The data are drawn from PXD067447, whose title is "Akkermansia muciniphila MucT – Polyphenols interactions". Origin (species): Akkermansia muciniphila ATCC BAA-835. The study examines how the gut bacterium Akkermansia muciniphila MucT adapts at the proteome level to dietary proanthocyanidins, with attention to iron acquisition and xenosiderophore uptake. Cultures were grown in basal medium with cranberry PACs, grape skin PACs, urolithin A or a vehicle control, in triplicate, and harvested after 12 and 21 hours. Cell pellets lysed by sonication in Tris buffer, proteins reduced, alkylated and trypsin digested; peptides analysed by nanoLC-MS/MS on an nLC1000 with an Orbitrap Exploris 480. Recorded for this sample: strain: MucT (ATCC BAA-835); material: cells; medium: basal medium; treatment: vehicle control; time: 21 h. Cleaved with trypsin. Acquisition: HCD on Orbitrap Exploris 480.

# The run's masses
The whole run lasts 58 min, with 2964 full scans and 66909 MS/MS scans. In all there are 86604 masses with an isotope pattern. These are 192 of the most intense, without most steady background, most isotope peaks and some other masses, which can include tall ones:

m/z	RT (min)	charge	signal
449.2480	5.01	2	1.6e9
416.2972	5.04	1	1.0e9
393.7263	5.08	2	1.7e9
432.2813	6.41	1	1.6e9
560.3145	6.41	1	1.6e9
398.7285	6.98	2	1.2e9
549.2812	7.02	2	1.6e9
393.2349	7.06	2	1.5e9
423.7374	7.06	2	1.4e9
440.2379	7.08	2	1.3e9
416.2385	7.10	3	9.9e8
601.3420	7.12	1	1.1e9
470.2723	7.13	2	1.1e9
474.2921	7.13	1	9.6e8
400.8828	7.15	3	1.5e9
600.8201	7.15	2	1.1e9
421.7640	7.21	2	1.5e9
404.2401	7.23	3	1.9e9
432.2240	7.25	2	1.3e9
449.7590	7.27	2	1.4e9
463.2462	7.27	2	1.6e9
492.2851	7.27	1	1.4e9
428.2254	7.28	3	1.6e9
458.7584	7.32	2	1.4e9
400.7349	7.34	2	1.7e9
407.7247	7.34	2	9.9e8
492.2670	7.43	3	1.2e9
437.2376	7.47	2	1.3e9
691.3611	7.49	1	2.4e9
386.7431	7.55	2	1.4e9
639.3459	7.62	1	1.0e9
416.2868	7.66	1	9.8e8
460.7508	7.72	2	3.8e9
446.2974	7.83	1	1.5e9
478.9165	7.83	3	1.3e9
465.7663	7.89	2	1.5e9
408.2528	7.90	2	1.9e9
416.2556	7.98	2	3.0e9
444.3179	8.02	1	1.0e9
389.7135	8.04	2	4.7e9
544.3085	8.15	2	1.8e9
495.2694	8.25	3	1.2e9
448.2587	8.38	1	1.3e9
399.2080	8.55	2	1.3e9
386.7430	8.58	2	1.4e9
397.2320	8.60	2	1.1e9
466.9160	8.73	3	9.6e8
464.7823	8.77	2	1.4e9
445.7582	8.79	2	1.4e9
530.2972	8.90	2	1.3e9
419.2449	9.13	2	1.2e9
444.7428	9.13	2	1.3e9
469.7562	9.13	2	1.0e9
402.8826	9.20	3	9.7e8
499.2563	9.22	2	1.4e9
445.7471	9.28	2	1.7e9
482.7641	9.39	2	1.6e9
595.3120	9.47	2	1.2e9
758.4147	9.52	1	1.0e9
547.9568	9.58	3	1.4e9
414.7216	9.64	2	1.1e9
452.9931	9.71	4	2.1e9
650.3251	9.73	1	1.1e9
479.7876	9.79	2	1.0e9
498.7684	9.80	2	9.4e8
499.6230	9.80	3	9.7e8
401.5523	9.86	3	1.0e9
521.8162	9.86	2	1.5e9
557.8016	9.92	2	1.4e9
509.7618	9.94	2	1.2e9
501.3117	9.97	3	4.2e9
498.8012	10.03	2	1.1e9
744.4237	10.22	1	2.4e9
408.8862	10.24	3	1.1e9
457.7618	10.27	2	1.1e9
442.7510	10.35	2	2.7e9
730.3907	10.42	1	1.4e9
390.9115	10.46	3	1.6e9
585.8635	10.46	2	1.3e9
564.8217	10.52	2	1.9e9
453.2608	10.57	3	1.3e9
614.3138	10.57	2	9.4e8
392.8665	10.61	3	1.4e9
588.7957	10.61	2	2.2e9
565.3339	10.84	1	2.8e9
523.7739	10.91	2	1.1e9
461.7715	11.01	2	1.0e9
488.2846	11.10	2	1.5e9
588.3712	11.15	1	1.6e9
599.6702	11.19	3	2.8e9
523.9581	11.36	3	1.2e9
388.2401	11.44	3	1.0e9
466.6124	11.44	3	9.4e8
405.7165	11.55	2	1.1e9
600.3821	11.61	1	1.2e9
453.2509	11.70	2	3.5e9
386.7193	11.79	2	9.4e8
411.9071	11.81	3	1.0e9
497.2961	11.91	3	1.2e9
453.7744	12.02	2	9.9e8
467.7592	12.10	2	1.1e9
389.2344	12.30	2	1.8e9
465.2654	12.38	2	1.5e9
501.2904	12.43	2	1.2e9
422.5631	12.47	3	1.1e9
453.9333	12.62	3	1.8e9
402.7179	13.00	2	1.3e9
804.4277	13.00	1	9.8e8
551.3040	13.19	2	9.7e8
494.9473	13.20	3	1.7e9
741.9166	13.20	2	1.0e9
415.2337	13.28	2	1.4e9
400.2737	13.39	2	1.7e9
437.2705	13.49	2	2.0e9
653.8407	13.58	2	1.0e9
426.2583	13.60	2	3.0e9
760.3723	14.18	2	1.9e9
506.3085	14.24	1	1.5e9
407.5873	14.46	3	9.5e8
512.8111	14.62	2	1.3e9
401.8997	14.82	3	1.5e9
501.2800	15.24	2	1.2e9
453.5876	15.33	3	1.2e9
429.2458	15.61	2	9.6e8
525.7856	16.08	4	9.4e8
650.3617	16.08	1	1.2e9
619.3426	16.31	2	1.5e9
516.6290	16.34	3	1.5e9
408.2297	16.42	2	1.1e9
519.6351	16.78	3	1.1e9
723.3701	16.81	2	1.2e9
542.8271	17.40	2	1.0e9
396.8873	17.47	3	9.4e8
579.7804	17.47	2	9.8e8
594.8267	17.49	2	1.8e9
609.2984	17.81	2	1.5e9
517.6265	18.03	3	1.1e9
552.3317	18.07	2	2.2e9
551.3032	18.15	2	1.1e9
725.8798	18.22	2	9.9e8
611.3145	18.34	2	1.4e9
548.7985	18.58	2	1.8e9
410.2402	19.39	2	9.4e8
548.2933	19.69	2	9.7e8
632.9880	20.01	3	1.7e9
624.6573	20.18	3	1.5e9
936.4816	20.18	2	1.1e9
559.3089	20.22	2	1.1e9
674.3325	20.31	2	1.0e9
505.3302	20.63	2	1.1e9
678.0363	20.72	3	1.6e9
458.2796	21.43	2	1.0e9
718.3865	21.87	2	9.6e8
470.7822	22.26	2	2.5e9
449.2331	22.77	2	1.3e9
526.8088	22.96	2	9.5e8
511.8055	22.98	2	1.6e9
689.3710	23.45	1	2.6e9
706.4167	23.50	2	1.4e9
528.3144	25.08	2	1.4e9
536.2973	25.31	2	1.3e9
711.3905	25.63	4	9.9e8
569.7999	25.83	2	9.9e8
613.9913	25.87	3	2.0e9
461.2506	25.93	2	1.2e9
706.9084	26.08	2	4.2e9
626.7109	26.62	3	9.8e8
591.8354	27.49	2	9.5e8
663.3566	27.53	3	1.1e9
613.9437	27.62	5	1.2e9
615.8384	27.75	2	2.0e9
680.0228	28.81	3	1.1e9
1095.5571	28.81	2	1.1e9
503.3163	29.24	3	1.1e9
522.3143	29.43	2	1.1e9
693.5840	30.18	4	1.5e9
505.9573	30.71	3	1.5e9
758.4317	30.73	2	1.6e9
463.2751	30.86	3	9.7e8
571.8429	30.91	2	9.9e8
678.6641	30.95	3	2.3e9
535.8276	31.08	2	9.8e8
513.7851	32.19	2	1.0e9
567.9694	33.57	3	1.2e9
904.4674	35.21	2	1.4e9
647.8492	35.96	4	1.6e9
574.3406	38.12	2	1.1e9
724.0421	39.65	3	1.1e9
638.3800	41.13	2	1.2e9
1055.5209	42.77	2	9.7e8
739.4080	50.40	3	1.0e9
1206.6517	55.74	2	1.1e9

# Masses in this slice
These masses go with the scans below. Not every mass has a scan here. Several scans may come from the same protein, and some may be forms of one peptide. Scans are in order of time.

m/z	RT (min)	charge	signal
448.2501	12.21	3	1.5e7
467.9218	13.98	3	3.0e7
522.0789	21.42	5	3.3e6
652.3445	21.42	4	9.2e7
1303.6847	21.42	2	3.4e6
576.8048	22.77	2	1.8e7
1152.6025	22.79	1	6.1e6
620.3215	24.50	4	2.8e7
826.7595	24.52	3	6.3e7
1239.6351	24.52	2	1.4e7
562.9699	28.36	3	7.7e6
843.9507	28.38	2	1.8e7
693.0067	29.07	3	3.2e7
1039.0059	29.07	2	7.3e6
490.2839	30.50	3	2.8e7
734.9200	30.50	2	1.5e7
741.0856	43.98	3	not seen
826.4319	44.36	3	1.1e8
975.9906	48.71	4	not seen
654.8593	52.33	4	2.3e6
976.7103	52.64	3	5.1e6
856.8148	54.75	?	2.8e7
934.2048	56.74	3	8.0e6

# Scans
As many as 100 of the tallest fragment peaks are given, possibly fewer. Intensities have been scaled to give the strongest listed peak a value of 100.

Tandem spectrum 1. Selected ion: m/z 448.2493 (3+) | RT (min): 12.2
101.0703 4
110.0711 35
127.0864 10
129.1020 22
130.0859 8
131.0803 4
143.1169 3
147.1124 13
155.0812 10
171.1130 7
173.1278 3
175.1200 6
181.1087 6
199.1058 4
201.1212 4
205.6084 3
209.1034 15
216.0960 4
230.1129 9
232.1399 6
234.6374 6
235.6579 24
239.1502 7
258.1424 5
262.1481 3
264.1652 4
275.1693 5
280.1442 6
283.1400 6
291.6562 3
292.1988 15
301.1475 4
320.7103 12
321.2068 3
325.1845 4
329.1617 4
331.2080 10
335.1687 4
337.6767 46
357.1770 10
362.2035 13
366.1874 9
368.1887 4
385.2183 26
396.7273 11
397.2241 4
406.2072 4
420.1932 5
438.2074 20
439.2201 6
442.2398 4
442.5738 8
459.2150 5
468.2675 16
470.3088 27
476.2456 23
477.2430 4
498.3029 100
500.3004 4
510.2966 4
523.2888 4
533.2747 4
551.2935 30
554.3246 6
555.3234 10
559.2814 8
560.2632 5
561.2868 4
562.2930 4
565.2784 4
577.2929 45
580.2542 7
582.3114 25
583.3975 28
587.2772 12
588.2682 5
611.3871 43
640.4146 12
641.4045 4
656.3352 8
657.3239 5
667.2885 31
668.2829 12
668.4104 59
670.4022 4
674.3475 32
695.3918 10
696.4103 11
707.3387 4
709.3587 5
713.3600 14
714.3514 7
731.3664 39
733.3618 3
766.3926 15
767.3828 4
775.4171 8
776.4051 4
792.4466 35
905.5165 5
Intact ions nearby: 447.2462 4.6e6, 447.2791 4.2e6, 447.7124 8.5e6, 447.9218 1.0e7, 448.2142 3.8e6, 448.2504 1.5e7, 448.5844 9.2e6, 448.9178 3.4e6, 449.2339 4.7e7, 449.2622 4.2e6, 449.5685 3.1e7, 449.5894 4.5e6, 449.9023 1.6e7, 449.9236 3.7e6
Peptide: HATQLPLNHVGR 99%
Peak labels: 110.0711 -> immonium H | 792.4466 -> y7 | 551.2935 -> b5 | 582.3114 -> y5 | 438.2074 -> b4 | 468.2675 -> y4 | 209.1034 -> b2 | 396.7273 -> y7^2 | 695.3918 -> y6 | 331.2080 -> y3 | 775.4171 -> y7-NH3 | 442.5738 -> parent-NH3^3 | 232.1399 -> y2 | 181.1087 -> a2 | 175.1200 -> y1 | 234.6374 -> y4^2 | 101.0703 -> immonium Q | 565.2784 -> y5-NH3 | 325.1845 -> internal-PLN | 291.6562 -> y5^2

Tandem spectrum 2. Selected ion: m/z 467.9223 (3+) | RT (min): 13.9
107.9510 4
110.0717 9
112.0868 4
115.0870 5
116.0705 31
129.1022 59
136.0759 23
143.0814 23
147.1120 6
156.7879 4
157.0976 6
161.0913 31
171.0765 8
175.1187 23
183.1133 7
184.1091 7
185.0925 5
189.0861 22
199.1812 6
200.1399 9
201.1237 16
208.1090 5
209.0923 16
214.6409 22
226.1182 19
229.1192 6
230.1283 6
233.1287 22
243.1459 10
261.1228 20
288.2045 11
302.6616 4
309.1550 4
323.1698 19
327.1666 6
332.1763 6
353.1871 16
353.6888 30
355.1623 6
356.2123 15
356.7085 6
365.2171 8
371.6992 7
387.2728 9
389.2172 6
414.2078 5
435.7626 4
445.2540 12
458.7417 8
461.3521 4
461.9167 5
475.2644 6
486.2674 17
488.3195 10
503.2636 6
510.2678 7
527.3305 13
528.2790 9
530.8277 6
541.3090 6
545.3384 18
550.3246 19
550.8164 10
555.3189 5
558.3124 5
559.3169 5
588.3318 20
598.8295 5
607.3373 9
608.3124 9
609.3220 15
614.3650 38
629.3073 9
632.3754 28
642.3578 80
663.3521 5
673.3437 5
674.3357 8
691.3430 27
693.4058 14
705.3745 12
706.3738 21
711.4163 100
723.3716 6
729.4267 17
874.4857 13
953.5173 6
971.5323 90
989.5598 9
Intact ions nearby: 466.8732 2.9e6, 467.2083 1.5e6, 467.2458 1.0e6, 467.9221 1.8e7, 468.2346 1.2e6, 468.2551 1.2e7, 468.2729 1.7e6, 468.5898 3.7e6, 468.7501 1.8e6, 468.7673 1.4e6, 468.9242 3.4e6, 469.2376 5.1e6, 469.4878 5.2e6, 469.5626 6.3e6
Peptide: no confident match

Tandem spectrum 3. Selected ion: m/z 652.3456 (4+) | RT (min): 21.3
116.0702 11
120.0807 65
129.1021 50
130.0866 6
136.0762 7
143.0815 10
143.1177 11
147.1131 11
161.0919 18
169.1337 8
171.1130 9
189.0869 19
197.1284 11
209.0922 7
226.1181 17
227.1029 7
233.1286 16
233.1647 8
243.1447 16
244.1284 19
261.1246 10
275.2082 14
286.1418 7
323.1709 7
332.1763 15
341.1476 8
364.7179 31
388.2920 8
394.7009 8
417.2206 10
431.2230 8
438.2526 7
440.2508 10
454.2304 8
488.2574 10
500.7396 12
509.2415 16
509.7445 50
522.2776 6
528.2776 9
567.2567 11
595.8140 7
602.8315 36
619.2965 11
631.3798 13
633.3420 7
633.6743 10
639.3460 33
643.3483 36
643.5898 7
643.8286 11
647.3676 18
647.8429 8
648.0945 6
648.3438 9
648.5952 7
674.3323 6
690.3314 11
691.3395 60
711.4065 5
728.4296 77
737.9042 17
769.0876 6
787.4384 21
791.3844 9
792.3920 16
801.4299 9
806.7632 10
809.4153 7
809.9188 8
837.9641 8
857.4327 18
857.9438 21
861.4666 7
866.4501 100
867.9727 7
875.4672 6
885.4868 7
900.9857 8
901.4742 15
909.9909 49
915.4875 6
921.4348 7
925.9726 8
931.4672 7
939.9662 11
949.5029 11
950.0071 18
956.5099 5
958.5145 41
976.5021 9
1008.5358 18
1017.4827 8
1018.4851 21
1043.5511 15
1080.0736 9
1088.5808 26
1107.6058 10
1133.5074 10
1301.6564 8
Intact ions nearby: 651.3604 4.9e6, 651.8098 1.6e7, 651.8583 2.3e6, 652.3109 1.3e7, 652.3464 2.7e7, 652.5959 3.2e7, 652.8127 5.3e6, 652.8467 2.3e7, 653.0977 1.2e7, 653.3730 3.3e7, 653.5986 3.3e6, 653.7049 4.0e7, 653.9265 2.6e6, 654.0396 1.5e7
Peptide: STNKPYPSGTVLRDTNFPNEIKK 99%
Peak labels: 728.4296 -> y6 | 120.0807 -> immonium F | 691.3395 -> b6 | 129.1021 -> y1-H2O | 909.9909 -> y16^2 | 958.5145 -> y17^2 | 639.3460 -> y17^3 | 364.7179 -> y6^2 | 1088.5808 -> y19^2 | 787.4384 -> y13^2 | 189.0869 -> b2 | 950.0071 -> y17-NH3^2 | 161.0919 -> a2 | 857.4327 -> b16-H2O^2 | 737.9042 -> y12^2 | 233.1286 -> internal-PY-CO | 243.1447 -> internal-NK | 901.4742 -> y16-NH3^2 | 275.2082 -> y2 | 631.3798 -> y5 | 939.9662 -> b17^2 | 147.1131 -> y1 | 949.5029 -> y17-H2O^2 | 261.1246 -> internal-PY | 806.7632 -> y21^3 | 648.3438 -> parent-NH3^4 isotope | 528.2776 -> b5 | 647.8429 -> parent-H2O^4 | 341.1476 -> internal-PNE | 431.2230 -> b4 | 837.9641 -> y14^2 | 454.2304 -> internal-PNEI | 900.9857 -> y16-H2O^2 | 394.7009 -> b7^2 | 388.2920 -> y3 | 809.9188 -> b15^2 isotope | 648.5952 -> parent-NH3^4 2nd isotope | 136.0762 -> immonium Y | 438.2526 -> y7^2 | 809.4153 -> b15^2 | 648.0945 -> parent-NH3^4 | 130.0866 -> y1-NH3 | 711.4065 -> y6-NH3
Probably mixed in: GIDPETAMAGANR/2 at m/z 651.81, with 171.1130 -> b2 | 286.1418 -> b3 | 417.2206 -> y4 | 488.2574 -> y5 | 619.2965 -> y6 | 690.3314 -> y7 | 791.3844 -> y8 | 1017.4827 -> y10

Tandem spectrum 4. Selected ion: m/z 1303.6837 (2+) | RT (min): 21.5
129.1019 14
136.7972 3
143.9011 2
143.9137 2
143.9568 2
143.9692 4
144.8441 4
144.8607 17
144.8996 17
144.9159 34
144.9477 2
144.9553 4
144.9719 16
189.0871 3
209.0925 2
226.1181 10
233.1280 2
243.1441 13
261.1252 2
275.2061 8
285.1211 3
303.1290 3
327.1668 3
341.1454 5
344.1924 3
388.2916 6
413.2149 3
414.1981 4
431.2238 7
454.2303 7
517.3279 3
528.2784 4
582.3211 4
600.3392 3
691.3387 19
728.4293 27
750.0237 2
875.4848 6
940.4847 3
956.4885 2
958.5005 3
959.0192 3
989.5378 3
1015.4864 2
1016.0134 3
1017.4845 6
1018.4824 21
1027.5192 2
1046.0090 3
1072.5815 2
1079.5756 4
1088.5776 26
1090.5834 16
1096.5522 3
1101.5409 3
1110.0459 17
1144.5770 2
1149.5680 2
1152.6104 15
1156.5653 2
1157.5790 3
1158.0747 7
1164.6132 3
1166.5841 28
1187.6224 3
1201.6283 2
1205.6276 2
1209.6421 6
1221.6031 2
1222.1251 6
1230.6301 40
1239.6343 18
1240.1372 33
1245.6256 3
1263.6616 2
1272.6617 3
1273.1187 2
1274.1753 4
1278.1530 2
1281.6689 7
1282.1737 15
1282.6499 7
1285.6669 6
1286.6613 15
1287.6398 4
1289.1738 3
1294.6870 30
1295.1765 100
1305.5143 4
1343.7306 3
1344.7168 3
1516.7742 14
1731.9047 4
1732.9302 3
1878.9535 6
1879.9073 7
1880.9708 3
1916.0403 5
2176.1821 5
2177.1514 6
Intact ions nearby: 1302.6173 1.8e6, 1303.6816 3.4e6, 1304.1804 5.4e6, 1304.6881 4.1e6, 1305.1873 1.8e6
Same neutral mass as scan 3, at another charge and at about the same time. Recurring here: that scan's b4, b5, b6, y2, y3, y6, y17^2 and y19^2.
Peptide: STNKPYPSGTVLRDTNFPNEIKK 99%
Peak labels: 1295.1765 -> parent-NH3^2 | 1230.6301 -> b22^2 | 1294.6870 -> parent-H2O^2 | 1166.5841 -> b21^2 | 728.4293 -> y6 | 1088.5776 -> y19^2 | 691.3387 -> b6 | 1110.0459 -> b20^2 | 1090.5834 -> y9 | 1152.6104 -> y20^2 | 1516.7742 -> b14 | 129.1019 -> y1-H2O | 243.1441 -> internal-NK | 275.2061 -> y2 | 454.2303 -> internal-PNEI | 431.2238 -> b4 | 1158.0747 -> b21-NH3^2 | 388.2916 -> y3 | 1209.6421 -> y21^2 | 1878.9535 -> b17 | 875.4848 -> y7 | 1222.1251 -> b22-NH3^2 | 1916.0403 -> y17 | 341.1454 -> internal-PNE | 2176.1821 -> y19 | 582.3211 -> internal-PNEIK | 528.2784 -> b5 | 1731.9047 -> y15 | 414.1981 -> b4-NH3 | 1079.5756 -> y19-H2O^2 | 1187.6224 -> y10-H2O | 344.1924 -> internal-TNK | 413.2149 -> b4-H2O | 989.5378 -> y8 | 958.5005 -> y17^2 | 1101.5409 -> b20-NH3^2 | 1157.5790 -> b21-H2O^2 | 285.1211 -> b3-H2O | 517.3279 -> y4 | 303.1290 -> b3 | 1344.7168 -> y11-NH3 | 1245.6256 -> b12 | 1343.7306 -> y11-H2O | 189.0871 -> b2 | 1205.6276 -> y10 | 1072.5815 -> y9-H2O | 1015.4864 -> b10-H2O | 233.1280 -> internal-PY-CO | 1221.6031 -> b22-H2O^2 | 261.1252 -> internal-PY

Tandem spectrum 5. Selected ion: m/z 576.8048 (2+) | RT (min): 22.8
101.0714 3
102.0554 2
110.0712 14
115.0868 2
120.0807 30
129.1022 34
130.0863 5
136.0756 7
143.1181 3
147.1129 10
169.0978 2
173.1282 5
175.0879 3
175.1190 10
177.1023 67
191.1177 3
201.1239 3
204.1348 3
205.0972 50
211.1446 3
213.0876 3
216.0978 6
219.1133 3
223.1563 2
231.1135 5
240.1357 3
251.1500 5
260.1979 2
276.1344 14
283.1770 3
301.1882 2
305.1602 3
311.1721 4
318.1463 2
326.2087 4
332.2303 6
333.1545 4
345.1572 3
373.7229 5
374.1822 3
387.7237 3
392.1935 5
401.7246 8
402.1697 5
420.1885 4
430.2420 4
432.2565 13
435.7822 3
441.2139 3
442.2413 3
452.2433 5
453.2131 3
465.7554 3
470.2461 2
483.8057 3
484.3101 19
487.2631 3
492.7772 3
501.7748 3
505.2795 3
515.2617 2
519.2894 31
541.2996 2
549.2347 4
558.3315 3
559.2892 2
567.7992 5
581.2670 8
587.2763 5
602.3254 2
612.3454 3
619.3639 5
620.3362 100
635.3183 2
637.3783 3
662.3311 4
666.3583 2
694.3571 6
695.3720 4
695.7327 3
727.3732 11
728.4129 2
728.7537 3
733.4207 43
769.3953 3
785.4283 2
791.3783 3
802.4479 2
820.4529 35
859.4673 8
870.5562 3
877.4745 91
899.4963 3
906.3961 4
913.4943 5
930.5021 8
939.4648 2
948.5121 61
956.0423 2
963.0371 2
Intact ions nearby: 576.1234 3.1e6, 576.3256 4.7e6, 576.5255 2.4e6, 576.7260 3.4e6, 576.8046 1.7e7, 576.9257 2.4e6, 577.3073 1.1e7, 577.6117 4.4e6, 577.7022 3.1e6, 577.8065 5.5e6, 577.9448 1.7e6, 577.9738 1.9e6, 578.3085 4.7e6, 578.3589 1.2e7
Peptide: GFAGSITSGSIR 99%
Peak labels: 620.3362 -> y6 | 877.4745 -> y9 | 177.1023 -> a2 | 948.5121 -> y10 | 205.0972 -> b2 | 733.4207 -> y7 | 820.4529 -> y8 | 519.2894 -> y5 | 120.0807 -> immonium F | 276.1344 -> b3 | 432.2565 -> y4 | 175.1190 -> y1 | 401.7246 -> y8-H2O^2 | 859.4673 -> y9-H2O | 930.5021 -> y10-H2O | 216.0978 -> internal-AGS | 392.1935 -> a5 | 173.1282 -> internal-SI-CO | 567.7992 -> parent-H2O^2 | 333.1545 -> b4 | 420.1885 -> b5 | 201.1239 -> internal-SI | 465.7554 -> y10-H2O^2 | 305.1602 -> a4 | 219.1133 -> internal-FA | 191.1177 -> internal-FA-CO | 602.3254 -> y6-H2O | 802.4479 -> y8-H2O | 515.2617 -> b6-H2O

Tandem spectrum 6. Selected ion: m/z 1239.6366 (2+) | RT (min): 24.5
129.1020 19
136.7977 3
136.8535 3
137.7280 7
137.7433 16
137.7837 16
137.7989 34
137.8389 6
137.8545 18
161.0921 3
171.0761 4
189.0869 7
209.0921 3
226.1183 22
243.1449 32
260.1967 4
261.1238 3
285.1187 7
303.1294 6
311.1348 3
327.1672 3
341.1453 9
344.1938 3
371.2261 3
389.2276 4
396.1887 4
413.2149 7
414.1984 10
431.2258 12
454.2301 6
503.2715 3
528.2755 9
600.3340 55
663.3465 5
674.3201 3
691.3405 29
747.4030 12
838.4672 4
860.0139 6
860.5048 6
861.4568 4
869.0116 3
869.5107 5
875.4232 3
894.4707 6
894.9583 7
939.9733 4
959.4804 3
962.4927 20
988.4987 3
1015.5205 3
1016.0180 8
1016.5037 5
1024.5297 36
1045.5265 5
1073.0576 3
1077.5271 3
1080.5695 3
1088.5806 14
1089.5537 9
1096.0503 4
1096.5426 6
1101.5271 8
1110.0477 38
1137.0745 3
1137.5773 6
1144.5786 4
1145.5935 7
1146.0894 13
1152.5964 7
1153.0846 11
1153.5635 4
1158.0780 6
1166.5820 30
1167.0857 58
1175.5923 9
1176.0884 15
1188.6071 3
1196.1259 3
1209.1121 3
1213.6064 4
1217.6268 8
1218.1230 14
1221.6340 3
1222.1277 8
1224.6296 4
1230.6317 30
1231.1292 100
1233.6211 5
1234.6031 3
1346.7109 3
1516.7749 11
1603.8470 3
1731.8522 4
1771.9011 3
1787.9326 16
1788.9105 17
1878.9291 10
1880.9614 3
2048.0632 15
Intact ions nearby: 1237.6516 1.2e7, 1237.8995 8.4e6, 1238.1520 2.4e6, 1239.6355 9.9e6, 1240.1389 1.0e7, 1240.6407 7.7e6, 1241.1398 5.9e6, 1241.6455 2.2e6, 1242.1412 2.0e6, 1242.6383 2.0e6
Compared with scan 4, this peptide measures about 128.09 Da lighter. The peaks in common include that scan's b3, b4, b5, b6, b14, b17, b20^2 and b21^2. Moved by the same mass: scan 4's y3 to 260.1967 (y2 here), y6 to 600.3340 (y5 here), y7 to 747.4030 (y6 here), y8 to 861.4568 (y7 here), y9 to 962.4927 (y8 here).
Peptide: STNKPYPSGTVLRDTNFPNEIK 99%
Peak labels: 1231.1292 -> parent-NH3^2 | 1167.0857 -> b21^2 isotope | 600.3340 -> y5 | 1110.0477 -> b20^2 | 1024.5297 -> y18^2 | 243.1449 -> internal-NK | 1230.6317 -> parent-H2O^2 | 1166.5820 -> b21^2 | 691.3405 -> b6 | 962.4927 -> y8 | 129.1020 -> y1-H2O | 1787.9326 -> y16 | 2048.0632 -> y18 | 1088.5806 -> y19^2 | 1146.0894 -> y20^2 isotope | 431.2258 -> b4 | 747.4030 -> y6 | 1516.7749 -> b14 | 414.1984 -> b4-NH3 | 1878.9291 -> b17 | 341.1453 -> internal-PNE | 528.2755 -> b5 | 1101.5271 -> b20-NH3^2 | 1016.0180 -> y18-NH3^2 | 413.2149 -> b4-H2O | 285.1187 -> b3-H2O | 189.0869 -> b2 | 1145.5935 -> y20^2 | 303.1294 -> b3 | 454.2301 -> internal-PNEI | 894.4707 -> y16^2 | 1158.0780 -> b21-NH3^2 | 1137.5773 -> y20-NH3^2 isotope | 1045.5265 -> b19^2 | 1233.6211 -> y10 | 663.3465 -> a6 | 939.9733 -> b17^2 | 171.0761 -> b2-H2O | 861.4568 -> y7 | 1731.8522 -> b16 | 260.1967 -> y2 | 1015.5205 -> y18-H2O^2 | 344.1938 -> internal-TNK | 1137.0745 -> y20-NH3^2 | 261.1238 -> internal-PY | 988.4987 -> b18^2 | 1603.8470 -> y14 | 875.4232 -> b8 | 674.3201 -> b6-NH3 | 1077.5271 -> y9 | 161.0921 -> a2 | 1196.1259 -> y21^2 | 371.2261 -> y3-H2O | 1346.7109 -> y11

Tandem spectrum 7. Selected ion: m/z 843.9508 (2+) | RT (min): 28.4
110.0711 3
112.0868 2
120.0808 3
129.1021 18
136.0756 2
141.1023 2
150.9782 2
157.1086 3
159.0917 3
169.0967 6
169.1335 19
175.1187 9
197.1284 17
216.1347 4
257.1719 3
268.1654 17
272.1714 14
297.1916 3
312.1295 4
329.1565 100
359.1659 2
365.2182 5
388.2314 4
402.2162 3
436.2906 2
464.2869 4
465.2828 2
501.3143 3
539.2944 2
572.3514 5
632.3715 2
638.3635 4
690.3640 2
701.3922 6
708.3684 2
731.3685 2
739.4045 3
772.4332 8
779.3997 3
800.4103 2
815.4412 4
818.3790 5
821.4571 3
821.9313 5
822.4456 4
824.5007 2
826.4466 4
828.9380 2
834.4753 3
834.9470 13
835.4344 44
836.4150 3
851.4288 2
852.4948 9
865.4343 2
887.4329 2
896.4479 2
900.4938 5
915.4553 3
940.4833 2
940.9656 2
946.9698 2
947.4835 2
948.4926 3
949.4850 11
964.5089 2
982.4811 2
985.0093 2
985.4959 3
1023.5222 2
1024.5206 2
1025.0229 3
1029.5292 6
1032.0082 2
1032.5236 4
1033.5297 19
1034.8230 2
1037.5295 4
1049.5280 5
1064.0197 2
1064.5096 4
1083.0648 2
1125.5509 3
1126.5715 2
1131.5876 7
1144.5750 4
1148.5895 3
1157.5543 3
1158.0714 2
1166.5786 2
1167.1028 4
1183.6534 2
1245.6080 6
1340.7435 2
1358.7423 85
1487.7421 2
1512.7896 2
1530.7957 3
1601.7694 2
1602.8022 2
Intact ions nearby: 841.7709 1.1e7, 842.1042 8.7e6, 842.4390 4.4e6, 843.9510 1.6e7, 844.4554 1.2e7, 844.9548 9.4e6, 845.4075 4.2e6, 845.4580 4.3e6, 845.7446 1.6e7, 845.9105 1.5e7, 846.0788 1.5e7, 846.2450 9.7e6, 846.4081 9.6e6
Peptide: RGDPIVTLPSFQNSR 99%
Peak labels: 329.1565 -> b3 | 1358.7423 -> y12 | 835.4344 -> parent-NH3^2 | 834.9470 -> parent-H2O^2 | 175.1187 -> y1 | 852.4948 -> b8 | 1131.5876 -> y10-NH3 | 818.3790 -> y7-NH3 | 1049.5280 -> y9 | 312.1295 -> b3-NH3 | 1032.5236 -> y9-NH3 | 638.3635 -> b6 | 120.0808 -> immonium F | 948.4926 -> y8 | 1530.7957 -> y14 | 834.4753 -> b8-H2O | 739.4045 -> b7 | 157.1086 -> y1-H2O | 824.5007 -> a8 | 1183.6534 -> b11 | 112.0868 -> immonium R-NH3 | 1340.7435 -> y12-H2O | 1512.7896 -> b14 | 539.2944 -> b5 | 359.1659 -> y3-NH3

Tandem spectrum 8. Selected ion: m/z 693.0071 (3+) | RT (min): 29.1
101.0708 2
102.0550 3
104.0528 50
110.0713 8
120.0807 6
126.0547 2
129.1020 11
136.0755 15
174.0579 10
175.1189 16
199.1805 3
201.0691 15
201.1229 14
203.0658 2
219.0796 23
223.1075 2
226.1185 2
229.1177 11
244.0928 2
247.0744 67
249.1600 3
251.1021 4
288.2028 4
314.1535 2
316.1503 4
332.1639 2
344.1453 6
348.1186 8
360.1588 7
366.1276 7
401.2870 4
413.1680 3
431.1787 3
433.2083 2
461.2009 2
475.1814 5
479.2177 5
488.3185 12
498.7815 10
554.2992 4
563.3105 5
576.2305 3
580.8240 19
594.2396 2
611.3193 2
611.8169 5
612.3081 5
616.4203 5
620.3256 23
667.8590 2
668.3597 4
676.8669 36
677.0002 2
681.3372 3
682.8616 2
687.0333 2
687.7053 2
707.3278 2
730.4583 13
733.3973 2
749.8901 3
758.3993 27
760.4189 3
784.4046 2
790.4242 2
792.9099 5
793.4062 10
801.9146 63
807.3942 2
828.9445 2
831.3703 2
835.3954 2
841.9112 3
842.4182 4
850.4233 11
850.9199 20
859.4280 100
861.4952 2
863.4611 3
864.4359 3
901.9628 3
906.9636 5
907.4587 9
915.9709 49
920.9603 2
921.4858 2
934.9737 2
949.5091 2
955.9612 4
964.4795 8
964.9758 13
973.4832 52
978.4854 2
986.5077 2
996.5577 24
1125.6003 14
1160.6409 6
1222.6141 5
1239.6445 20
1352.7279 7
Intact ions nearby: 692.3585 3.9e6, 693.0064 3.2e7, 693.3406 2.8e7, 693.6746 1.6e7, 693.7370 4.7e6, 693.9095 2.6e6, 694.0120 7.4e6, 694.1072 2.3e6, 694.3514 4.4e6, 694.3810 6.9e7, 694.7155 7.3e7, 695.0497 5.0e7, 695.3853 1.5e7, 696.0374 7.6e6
Peptide: MDIDSYLNEHENKSLLR 99%
Peak labels: 859.4280 -> y14^2 | 247.0744 -> b2 | 801.9146 -> y13^2 | 973.4832 -> y16^2 | 104.0528 -> immonium M | 915.9709 -> y15^2 | 676.8669 -> y11^2 | 758.3993 -> y12^2 | 996.5577 -> y8 | 219.0796 -> a2 | 620.3256 -> y10^2 | 1239.6445 -> y10 | 850.9199 -> y14-NH3^2 | 175.1189 -> y1 | 136.0755 -> immonium Y | 1125.6003 -> y9 | 201.1229 -> internal-SL | 964.9758 -> y16-NH3^2 | 730.4583 -> y6 | 488.3185 -> y4 | 229.1177 -> internal-DI | 850.4233 -> y14-H2O^2 | 498.7815 -> y8^2 | 793.4062 -> y13-NH3^2 | 907.4587 -> y15-NH3^2 | 110.0713 -> immonium H | 964.4795 -> y16-H2O^2 | 348.1186 -> internal-DSY-H2O | 1352.7279 -> y11 | 366.1276 -> internal-DSY | 360.1588 -> b3 | 344.1453 -> internal-DID | 906.9636 -> y15-H2O^2 | 475.1814 -> b4 | 611.8169 -> y10-NH3^2 | 792.9099 -> y13-H2O^2 | 1222.6141 -> y10-NH3 | 668.3597 -> y11-NH3^2 | 316.1503 -> internal-IDS | 288.2028 -> y2 | 251.1021 -> internal-SY | 554.2992 -> y9-H2O^2 | 401.2870 -> y3 | 431.1787 -> internal-DIDS | 749.8901 -> y12-NH3^2 | 102.0550 -> immonium E | 223.1075 -> internal-SY-CO | 611.3193 -> y10-H2O^2 | 332.1639 -> a3 | 203.0658 -> internal-DS | 244.0928 -> internal-NE | 667.8590 -> y11-H2O^2

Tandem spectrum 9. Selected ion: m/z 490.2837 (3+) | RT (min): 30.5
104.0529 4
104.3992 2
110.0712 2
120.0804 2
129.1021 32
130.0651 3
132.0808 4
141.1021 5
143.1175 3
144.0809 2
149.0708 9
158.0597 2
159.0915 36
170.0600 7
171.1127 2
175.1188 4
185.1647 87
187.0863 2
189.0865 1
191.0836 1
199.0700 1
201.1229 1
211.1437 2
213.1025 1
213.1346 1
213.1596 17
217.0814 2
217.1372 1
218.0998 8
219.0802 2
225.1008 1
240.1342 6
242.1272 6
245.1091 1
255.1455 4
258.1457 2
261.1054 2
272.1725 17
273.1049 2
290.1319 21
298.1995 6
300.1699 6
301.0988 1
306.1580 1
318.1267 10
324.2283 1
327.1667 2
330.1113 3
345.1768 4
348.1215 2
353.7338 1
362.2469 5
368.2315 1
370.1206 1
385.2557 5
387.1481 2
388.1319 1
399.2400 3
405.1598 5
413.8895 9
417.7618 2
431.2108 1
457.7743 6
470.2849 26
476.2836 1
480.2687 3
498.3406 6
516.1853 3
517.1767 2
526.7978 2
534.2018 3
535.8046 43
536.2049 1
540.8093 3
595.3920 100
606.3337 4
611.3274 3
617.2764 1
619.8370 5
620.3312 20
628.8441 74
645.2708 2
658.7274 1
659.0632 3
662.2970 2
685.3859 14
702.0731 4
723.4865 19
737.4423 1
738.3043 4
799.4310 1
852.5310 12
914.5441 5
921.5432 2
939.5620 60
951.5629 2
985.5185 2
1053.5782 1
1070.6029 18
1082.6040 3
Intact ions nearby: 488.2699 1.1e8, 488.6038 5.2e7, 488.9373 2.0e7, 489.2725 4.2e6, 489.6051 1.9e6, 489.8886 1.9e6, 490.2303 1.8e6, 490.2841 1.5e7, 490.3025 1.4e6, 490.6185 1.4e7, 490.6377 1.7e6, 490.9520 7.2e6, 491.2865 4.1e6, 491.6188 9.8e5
Peptide: VIWMSEKPLLPR 99%
Peak labels: 595.3920 -> y5 | 185.1647 -> a2 | 628.8441 -> y10^2 | 939.5620 -> y8 | 535.8046 -> y9^2 | 159.0915 -> immonium W | 470.2849 -> y8^2 | 290.1319 -> internal-WM-CO | 620.3312 -> y10-NH3^2 | 723.4865 -> y6 | 1070.6029 -> y9 | 213.1596 -> b2 | 272.1725 -> y2 | 685.3859 -> y11^2 | 852.5310 -> y7 | 318.1267 -> internal-WM | 300.1699 -> internal-IW | 240.1342 -> internal-EK-H2O | 498.3406 -> y4 | 298.1995 -> y5^2 | 385.2557 -> y3 | 619.8370 -> y10-H2O^2 | 362.2469 -> y6^2 | 405.1598 -> internal-WMS | 255.1455 -> y2-NH3 | 175.1188 -> y1 | 345.1768 -> internal-SEK | 104.0529 -> immonium M | 399.2400 -> b3 | 330.1113 -> internal-MSE-H2O | 534.2018 -> internal-WMSE | 526.7978 -> y9-H2O^2 | 217.0814 -> internal-SE | 348.1215 -> internal-MSE | 327.1667 -> internal-SEK-H2O | 921.5432 -> y8-H2O | 258.1457 -> internal-EK | 387.1481 -> internal-WMS-H2O | 417.7618 -> y7-H2O^2 | 211.1437 -> internal-PL | 219.0802 -> internal-MS | 353.7338 -> y6-NH3^2 | 189.0865 -> internal-SE-CO | 368.2315 -> y3-NH3 | 431.2108 -> internal-IWM | 199.0700 -> internal-SE-H2O | 191.0836 -> internal-MS-CO | 1053.5782 -> y9-NH3 | 324.2283 -> internal-PLL

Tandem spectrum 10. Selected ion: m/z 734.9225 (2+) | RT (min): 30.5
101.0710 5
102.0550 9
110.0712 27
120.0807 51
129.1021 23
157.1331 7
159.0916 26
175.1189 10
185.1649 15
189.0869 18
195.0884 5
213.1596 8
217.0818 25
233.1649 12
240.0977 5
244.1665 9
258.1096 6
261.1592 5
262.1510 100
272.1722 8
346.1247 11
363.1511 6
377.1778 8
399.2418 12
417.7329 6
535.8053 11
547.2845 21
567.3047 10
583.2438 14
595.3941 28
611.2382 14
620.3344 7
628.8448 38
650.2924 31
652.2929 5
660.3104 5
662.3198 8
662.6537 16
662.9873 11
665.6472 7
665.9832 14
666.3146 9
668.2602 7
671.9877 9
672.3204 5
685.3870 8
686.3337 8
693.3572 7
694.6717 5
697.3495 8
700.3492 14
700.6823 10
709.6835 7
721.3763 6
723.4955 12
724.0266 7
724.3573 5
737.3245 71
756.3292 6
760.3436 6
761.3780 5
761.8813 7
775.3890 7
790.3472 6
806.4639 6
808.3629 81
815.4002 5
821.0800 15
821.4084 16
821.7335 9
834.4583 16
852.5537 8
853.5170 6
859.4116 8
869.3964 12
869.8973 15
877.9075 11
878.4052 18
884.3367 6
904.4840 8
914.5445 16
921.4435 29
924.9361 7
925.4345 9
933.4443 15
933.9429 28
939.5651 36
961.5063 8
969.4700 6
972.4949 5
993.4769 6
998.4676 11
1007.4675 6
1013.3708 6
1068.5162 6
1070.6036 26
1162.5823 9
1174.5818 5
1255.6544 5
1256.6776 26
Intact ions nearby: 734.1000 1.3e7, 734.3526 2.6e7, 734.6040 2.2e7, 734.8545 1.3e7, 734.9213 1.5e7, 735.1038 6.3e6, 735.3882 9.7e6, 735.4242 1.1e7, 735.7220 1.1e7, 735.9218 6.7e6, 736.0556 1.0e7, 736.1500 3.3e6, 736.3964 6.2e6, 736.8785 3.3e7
Same neutral mass as scan 9, at another charge and at about the same time. The peaks in common include scan 9's y1, y2, y5, y8, y9, y9^2, y10^2 and y11^2.
Peptide: VIWMSEKPLLPR 99%
Peak labels: 628.8448 -> y10^2 | 939.5651 -> y8 | 595.3941 -> y5 | 1256.6776 -> y10 | 1070.6036 -> y9 | 159.0916 -> immonium W | 185.1649 -> a2 | 399.2418 -> b3 | 535.8053 -> y9^2 | 175.1189 -> y1 | 102.0550 -> immonium E | 685.3870 -> y11^2 | 272.1722 -> y2 | 213.1596 -> b2 | 620.3344 -> y10-NH3^2
Probably mixed in: SEEQHGSEENGGIRINKFLASCGIDSR/4 at m/z 734.10, with 217.0818 -> b2 | 262.1510 -> y2 | 346.1247 -> b3 | 377.1778 -> y3 | 547.2845 -> y5 | 611.2382 -> b5 | 650.2924 -> y6 | 668.2602 -> b6 | 737.3245 -> y7 | 808.3629 -> y8 | 884.3367 -> b8 | 921.4435 -> y9 | 1068.5162 -> y10

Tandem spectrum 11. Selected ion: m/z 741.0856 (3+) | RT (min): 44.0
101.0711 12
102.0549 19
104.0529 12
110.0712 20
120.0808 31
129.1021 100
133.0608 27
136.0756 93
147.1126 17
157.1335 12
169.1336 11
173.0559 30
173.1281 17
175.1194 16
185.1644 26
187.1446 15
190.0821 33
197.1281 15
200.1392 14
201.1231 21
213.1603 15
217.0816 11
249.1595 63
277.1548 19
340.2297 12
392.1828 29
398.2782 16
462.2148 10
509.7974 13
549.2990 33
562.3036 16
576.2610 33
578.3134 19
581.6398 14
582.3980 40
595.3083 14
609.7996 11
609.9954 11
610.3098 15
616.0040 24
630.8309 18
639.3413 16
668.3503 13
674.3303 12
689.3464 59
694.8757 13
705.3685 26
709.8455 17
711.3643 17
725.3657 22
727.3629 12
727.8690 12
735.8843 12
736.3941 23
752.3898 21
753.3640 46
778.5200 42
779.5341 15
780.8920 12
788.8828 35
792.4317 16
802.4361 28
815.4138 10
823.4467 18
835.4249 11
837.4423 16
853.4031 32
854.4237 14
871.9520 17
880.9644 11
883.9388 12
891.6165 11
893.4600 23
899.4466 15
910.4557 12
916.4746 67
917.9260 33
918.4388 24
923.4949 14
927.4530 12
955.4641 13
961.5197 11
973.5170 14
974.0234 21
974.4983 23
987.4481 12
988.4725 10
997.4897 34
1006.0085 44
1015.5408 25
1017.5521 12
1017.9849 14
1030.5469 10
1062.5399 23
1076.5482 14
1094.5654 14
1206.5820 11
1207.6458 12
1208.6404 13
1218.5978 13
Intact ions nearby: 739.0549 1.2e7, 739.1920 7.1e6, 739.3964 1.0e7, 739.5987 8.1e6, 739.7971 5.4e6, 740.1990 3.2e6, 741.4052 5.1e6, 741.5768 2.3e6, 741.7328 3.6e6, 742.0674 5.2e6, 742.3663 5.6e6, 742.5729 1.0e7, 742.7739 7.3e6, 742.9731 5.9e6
Peptide: not identified

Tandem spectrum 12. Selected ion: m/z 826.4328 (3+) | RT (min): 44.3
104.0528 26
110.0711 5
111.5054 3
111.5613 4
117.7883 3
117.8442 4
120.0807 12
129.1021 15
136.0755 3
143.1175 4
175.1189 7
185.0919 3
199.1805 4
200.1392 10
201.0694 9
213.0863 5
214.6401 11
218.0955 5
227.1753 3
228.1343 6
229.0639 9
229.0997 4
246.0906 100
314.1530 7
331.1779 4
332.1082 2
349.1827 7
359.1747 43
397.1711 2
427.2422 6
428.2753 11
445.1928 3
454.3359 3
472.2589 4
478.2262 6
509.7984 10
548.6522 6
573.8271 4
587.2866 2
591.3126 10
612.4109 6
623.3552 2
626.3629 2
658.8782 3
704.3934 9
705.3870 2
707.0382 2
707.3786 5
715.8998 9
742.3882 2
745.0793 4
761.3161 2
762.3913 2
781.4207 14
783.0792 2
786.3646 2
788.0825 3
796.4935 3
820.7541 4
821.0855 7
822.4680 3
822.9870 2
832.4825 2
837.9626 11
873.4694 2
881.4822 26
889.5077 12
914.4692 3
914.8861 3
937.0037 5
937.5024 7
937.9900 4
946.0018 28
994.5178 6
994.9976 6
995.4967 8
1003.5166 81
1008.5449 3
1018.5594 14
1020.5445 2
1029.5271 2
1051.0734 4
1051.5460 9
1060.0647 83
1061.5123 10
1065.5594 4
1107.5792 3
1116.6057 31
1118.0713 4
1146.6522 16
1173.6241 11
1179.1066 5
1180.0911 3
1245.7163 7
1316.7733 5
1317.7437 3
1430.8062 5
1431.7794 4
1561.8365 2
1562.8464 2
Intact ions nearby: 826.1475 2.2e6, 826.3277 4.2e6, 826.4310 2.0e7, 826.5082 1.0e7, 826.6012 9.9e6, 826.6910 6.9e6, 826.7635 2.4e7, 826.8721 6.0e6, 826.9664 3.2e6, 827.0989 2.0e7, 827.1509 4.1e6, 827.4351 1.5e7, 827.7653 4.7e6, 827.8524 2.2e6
Peptide: no reliable match

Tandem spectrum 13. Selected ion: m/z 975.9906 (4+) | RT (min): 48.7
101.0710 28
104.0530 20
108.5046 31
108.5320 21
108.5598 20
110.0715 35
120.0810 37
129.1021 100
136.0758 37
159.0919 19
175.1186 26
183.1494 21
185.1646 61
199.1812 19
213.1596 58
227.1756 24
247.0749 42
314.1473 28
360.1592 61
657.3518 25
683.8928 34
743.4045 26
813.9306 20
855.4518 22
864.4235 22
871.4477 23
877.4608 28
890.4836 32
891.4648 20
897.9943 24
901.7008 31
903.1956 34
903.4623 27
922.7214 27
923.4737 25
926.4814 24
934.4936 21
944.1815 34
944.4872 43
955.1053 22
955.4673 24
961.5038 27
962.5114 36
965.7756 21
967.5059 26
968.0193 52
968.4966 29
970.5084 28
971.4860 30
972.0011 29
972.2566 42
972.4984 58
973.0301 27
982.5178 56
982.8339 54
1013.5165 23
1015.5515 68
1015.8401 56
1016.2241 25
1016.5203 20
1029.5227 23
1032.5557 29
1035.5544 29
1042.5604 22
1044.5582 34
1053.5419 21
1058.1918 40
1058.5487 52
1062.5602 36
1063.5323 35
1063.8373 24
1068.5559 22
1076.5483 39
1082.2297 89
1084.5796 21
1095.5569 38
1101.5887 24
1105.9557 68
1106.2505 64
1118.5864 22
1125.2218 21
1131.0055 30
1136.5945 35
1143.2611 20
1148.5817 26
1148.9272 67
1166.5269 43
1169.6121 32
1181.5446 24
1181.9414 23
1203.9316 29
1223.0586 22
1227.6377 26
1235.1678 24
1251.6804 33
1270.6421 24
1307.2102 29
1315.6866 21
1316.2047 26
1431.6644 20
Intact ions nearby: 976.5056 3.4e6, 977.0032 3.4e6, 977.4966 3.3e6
Peptide: none found

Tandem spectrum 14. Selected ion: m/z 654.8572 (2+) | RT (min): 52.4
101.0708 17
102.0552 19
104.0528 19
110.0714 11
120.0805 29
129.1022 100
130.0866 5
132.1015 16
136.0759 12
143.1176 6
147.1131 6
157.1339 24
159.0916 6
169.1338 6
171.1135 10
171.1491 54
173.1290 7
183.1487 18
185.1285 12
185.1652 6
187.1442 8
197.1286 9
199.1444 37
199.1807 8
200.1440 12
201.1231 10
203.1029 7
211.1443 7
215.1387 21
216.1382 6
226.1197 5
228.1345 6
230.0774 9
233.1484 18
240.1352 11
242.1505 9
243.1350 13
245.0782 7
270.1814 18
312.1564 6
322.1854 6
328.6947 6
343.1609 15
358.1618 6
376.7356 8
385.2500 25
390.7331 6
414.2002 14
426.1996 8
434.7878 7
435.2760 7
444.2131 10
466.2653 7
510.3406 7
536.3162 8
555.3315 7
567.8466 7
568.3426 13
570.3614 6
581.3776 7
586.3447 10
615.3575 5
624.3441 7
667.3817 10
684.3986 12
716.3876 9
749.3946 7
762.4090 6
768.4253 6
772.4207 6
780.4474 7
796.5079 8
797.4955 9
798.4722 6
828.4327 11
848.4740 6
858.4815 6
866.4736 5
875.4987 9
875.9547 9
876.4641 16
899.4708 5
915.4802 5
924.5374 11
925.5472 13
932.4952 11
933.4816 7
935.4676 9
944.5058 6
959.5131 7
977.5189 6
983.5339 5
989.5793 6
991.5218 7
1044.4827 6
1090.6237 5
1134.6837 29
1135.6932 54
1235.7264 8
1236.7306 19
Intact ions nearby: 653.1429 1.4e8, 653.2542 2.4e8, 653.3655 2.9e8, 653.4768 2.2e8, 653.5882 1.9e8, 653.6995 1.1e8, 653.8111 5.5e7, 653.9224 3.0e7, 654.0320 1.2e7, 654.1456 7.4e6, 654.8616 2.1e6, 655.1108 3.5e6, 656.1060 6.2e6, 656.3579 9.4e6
Peptide: unassigned

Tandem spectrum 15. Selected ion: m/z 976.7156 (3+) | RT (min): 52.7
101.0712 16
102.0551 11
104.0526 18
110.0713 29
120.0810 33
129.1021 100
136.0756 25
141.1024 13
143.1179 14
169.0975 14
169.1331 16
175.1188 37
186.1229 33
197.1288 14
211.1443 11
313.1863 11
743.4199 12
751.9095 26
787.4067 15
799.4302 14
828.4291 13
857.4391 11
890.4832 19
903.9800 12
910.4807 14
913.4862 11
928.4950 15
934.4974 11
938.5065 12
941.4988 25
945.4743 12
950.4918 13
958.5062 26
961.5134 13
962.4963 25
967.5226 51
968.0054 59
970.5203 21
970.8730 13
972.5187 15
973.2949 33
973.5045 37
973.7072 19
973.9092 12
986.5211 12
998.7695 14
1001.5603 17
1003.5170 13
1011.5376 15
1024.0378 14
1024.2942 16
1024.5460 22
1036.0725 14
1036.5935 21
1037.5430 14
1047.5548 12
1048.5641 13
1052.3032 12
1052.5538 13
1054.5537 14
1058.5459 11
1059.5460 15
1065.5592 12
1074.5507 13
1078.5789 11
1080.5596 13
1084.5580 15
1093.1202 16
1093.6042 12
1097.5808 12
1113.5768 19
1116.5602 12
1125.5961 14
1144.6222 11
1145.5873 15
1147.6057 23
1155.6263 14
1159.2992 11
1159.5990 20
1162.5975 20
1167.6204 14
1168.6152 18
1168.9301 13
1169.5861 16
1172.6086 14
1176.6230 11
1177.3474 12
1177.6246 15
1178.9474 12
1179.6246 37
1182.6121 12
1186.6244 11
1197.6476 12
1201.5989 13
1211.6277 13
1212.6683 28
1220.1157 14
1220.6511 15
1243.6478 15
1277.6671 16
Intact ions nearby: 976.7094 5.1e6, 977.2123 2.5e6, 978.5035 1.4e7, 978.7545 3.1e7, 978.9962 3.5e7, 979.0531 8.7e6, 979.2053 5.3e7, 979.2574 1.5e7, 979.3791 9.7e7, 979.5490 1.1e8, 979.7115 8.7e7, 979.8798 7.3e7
Peptide: no peptide assigned

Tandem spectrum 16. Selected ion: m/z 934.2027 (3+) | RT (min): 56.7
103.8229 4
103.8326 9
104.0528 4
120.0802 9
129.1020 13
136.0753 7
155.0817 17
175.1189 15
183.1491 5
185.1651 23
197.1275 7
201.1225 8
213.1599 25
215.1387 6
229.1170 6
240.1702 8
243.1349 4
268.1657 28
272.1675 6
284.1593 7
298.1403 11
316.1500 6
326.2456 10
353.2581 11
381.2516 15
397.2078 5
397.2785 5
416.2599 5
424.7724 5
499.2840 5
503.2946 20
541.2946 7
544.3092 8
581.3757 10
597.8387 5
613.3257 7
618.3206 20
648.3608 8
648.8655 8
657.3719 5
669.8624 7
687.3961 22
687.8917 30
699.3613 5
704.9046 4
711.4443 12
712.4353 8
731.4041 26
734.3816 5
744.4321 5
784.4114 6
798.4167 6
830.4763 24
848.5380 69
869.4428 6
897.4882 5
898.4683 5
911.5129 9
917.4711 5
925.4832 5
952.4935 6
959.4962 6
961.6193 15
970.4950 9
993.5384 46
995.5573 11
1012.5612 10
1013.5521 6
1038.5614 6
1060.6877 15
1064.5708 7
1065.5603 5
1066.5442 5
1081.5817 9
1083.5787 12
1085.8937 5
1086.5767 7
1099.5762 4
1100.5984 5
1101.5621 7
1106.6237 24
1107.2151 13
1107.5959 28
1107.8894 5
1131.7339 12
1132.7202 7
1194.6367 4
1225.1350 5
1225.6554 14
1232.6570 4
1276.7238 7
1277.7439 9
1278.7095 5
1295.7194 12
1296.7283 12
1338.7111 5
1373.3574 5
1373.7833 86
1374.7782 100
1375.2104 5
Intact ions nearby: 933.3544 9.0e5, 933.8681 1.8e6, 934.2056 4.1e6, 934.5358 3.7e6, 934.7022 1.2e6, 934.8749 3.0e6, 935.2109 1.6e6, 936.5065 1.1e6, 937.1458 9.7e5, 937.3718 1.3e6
Peptide: IVLATNVAETSLTIPGIIYVIDSGLAR with an M+1 precursor 90%
Peak labels: 1374.7782 -> y13 isotope | 1373.7833 -> y13 | 993.5384 -> y9 | 687.8917 -> y13^2 isotope | 268.1657 -> internal-IPG | 731.4041 -> y7 | 213.1599 -> b2 | 1106.6237 -> y10 | 830.4763 -> y8 | 185.1651 -> a2 | 687.3961 -> y13^2 | 618.3206 -> y6 | 503.2946 -> y5 | 175.1189 -> y1 | 381.2516 -> internal-IPGI | 1296.7283 -> b13-NH3 | 1295.7194 -> b13-H2O | 711.4443 -> b7 | 298.1403 -> internal-IDS-H2O | 995.5573 -> b10-NH3 | 326.2456 -> b3 | 1012.5612 -> b10 | 911.5129 -> b9 | 1081.5817 -> b11-H2O | 544.3092 -> internal-PGIIY | 136.0753 -> immonium Y | 1276.7238 -> y12 | 316.1500 -> internal-IDS | 416.2599 -> y4 | 397.2785 -> b4

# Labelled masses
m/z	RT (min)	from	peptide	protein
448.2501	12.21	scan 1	HATQLPLNHVGR	cysN
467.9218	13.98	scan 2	not assigned	-
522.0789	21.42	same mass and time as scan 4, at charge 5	STNKPYPSGTVLRDTNFPNEIKK	Uncharacterized protein (B2UMX1)
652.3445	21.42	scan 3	STNKPYPSGTVLRDTNFPNEIKK	Uncharacterized protein (B2UMX1)
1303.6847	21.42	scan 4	STNKPYPSGTVLRDTNFPNEIKK	Uncharacterized protein (B2UMX1)
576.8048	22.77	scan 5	GFAGSITSGSIR	cysN
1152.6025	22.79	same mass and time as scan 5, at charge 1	GFAGSITSGSIR	cysN
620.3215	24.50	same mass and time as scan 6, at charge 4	STNKPYPSGTVLRDTNFPNEIK	Uncharacterized protein (B2UMX1)
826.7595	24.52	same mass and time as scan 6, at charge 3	STNKPYPSGTVLRDTNFPNEIK	Uncharacterized protein (B2UMX1)
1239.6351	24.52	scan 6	STNKPYPSGTVLRDTNFPNEIK	Uncharacterized protein (B2UMX1)
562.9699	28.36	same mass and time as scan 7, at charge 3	RGDPIVTLPSFQNSR	cysN
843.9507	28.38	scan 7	RGDPIVTLPSFQNSR	cysN
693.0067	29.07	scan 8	MDIDSYLNEHENKSLLR	cysN
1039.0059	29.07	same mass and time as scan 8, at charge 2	MDIDSYLNEHENKSLLR	cysN
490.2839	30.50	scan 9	VIWMSEKPLLPR	cysN
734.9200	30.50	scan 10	VIWMSEKPLLPR	cysN
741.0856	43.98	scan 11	not assigned	-
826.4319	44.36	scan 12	not assigned	-
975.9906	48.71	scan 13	not assigned	-
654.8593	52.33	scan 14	not assigned	-
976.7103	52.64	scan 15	not assigned	-
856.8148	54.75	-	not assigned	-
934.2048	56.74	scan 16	IVLATNVAETSLTIPGIIYVIDSGLAR with an M+1 precursor	-

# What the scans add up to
- Scans 1, 5, 7, 8, 9 and 10: 5 peptides of Sulfate adenylyltransferase subunit 1 (cysN, B2URN7). These scans cover residues 1-17, 250-276, 329-340 and 372-383 of its 575 residues.
- Scans 3, 4 and 6: 2 peptides of Uncharacterized protein (Amuc_0338, B2UMX1). These scans cover residues 172-194 of its 198 residues.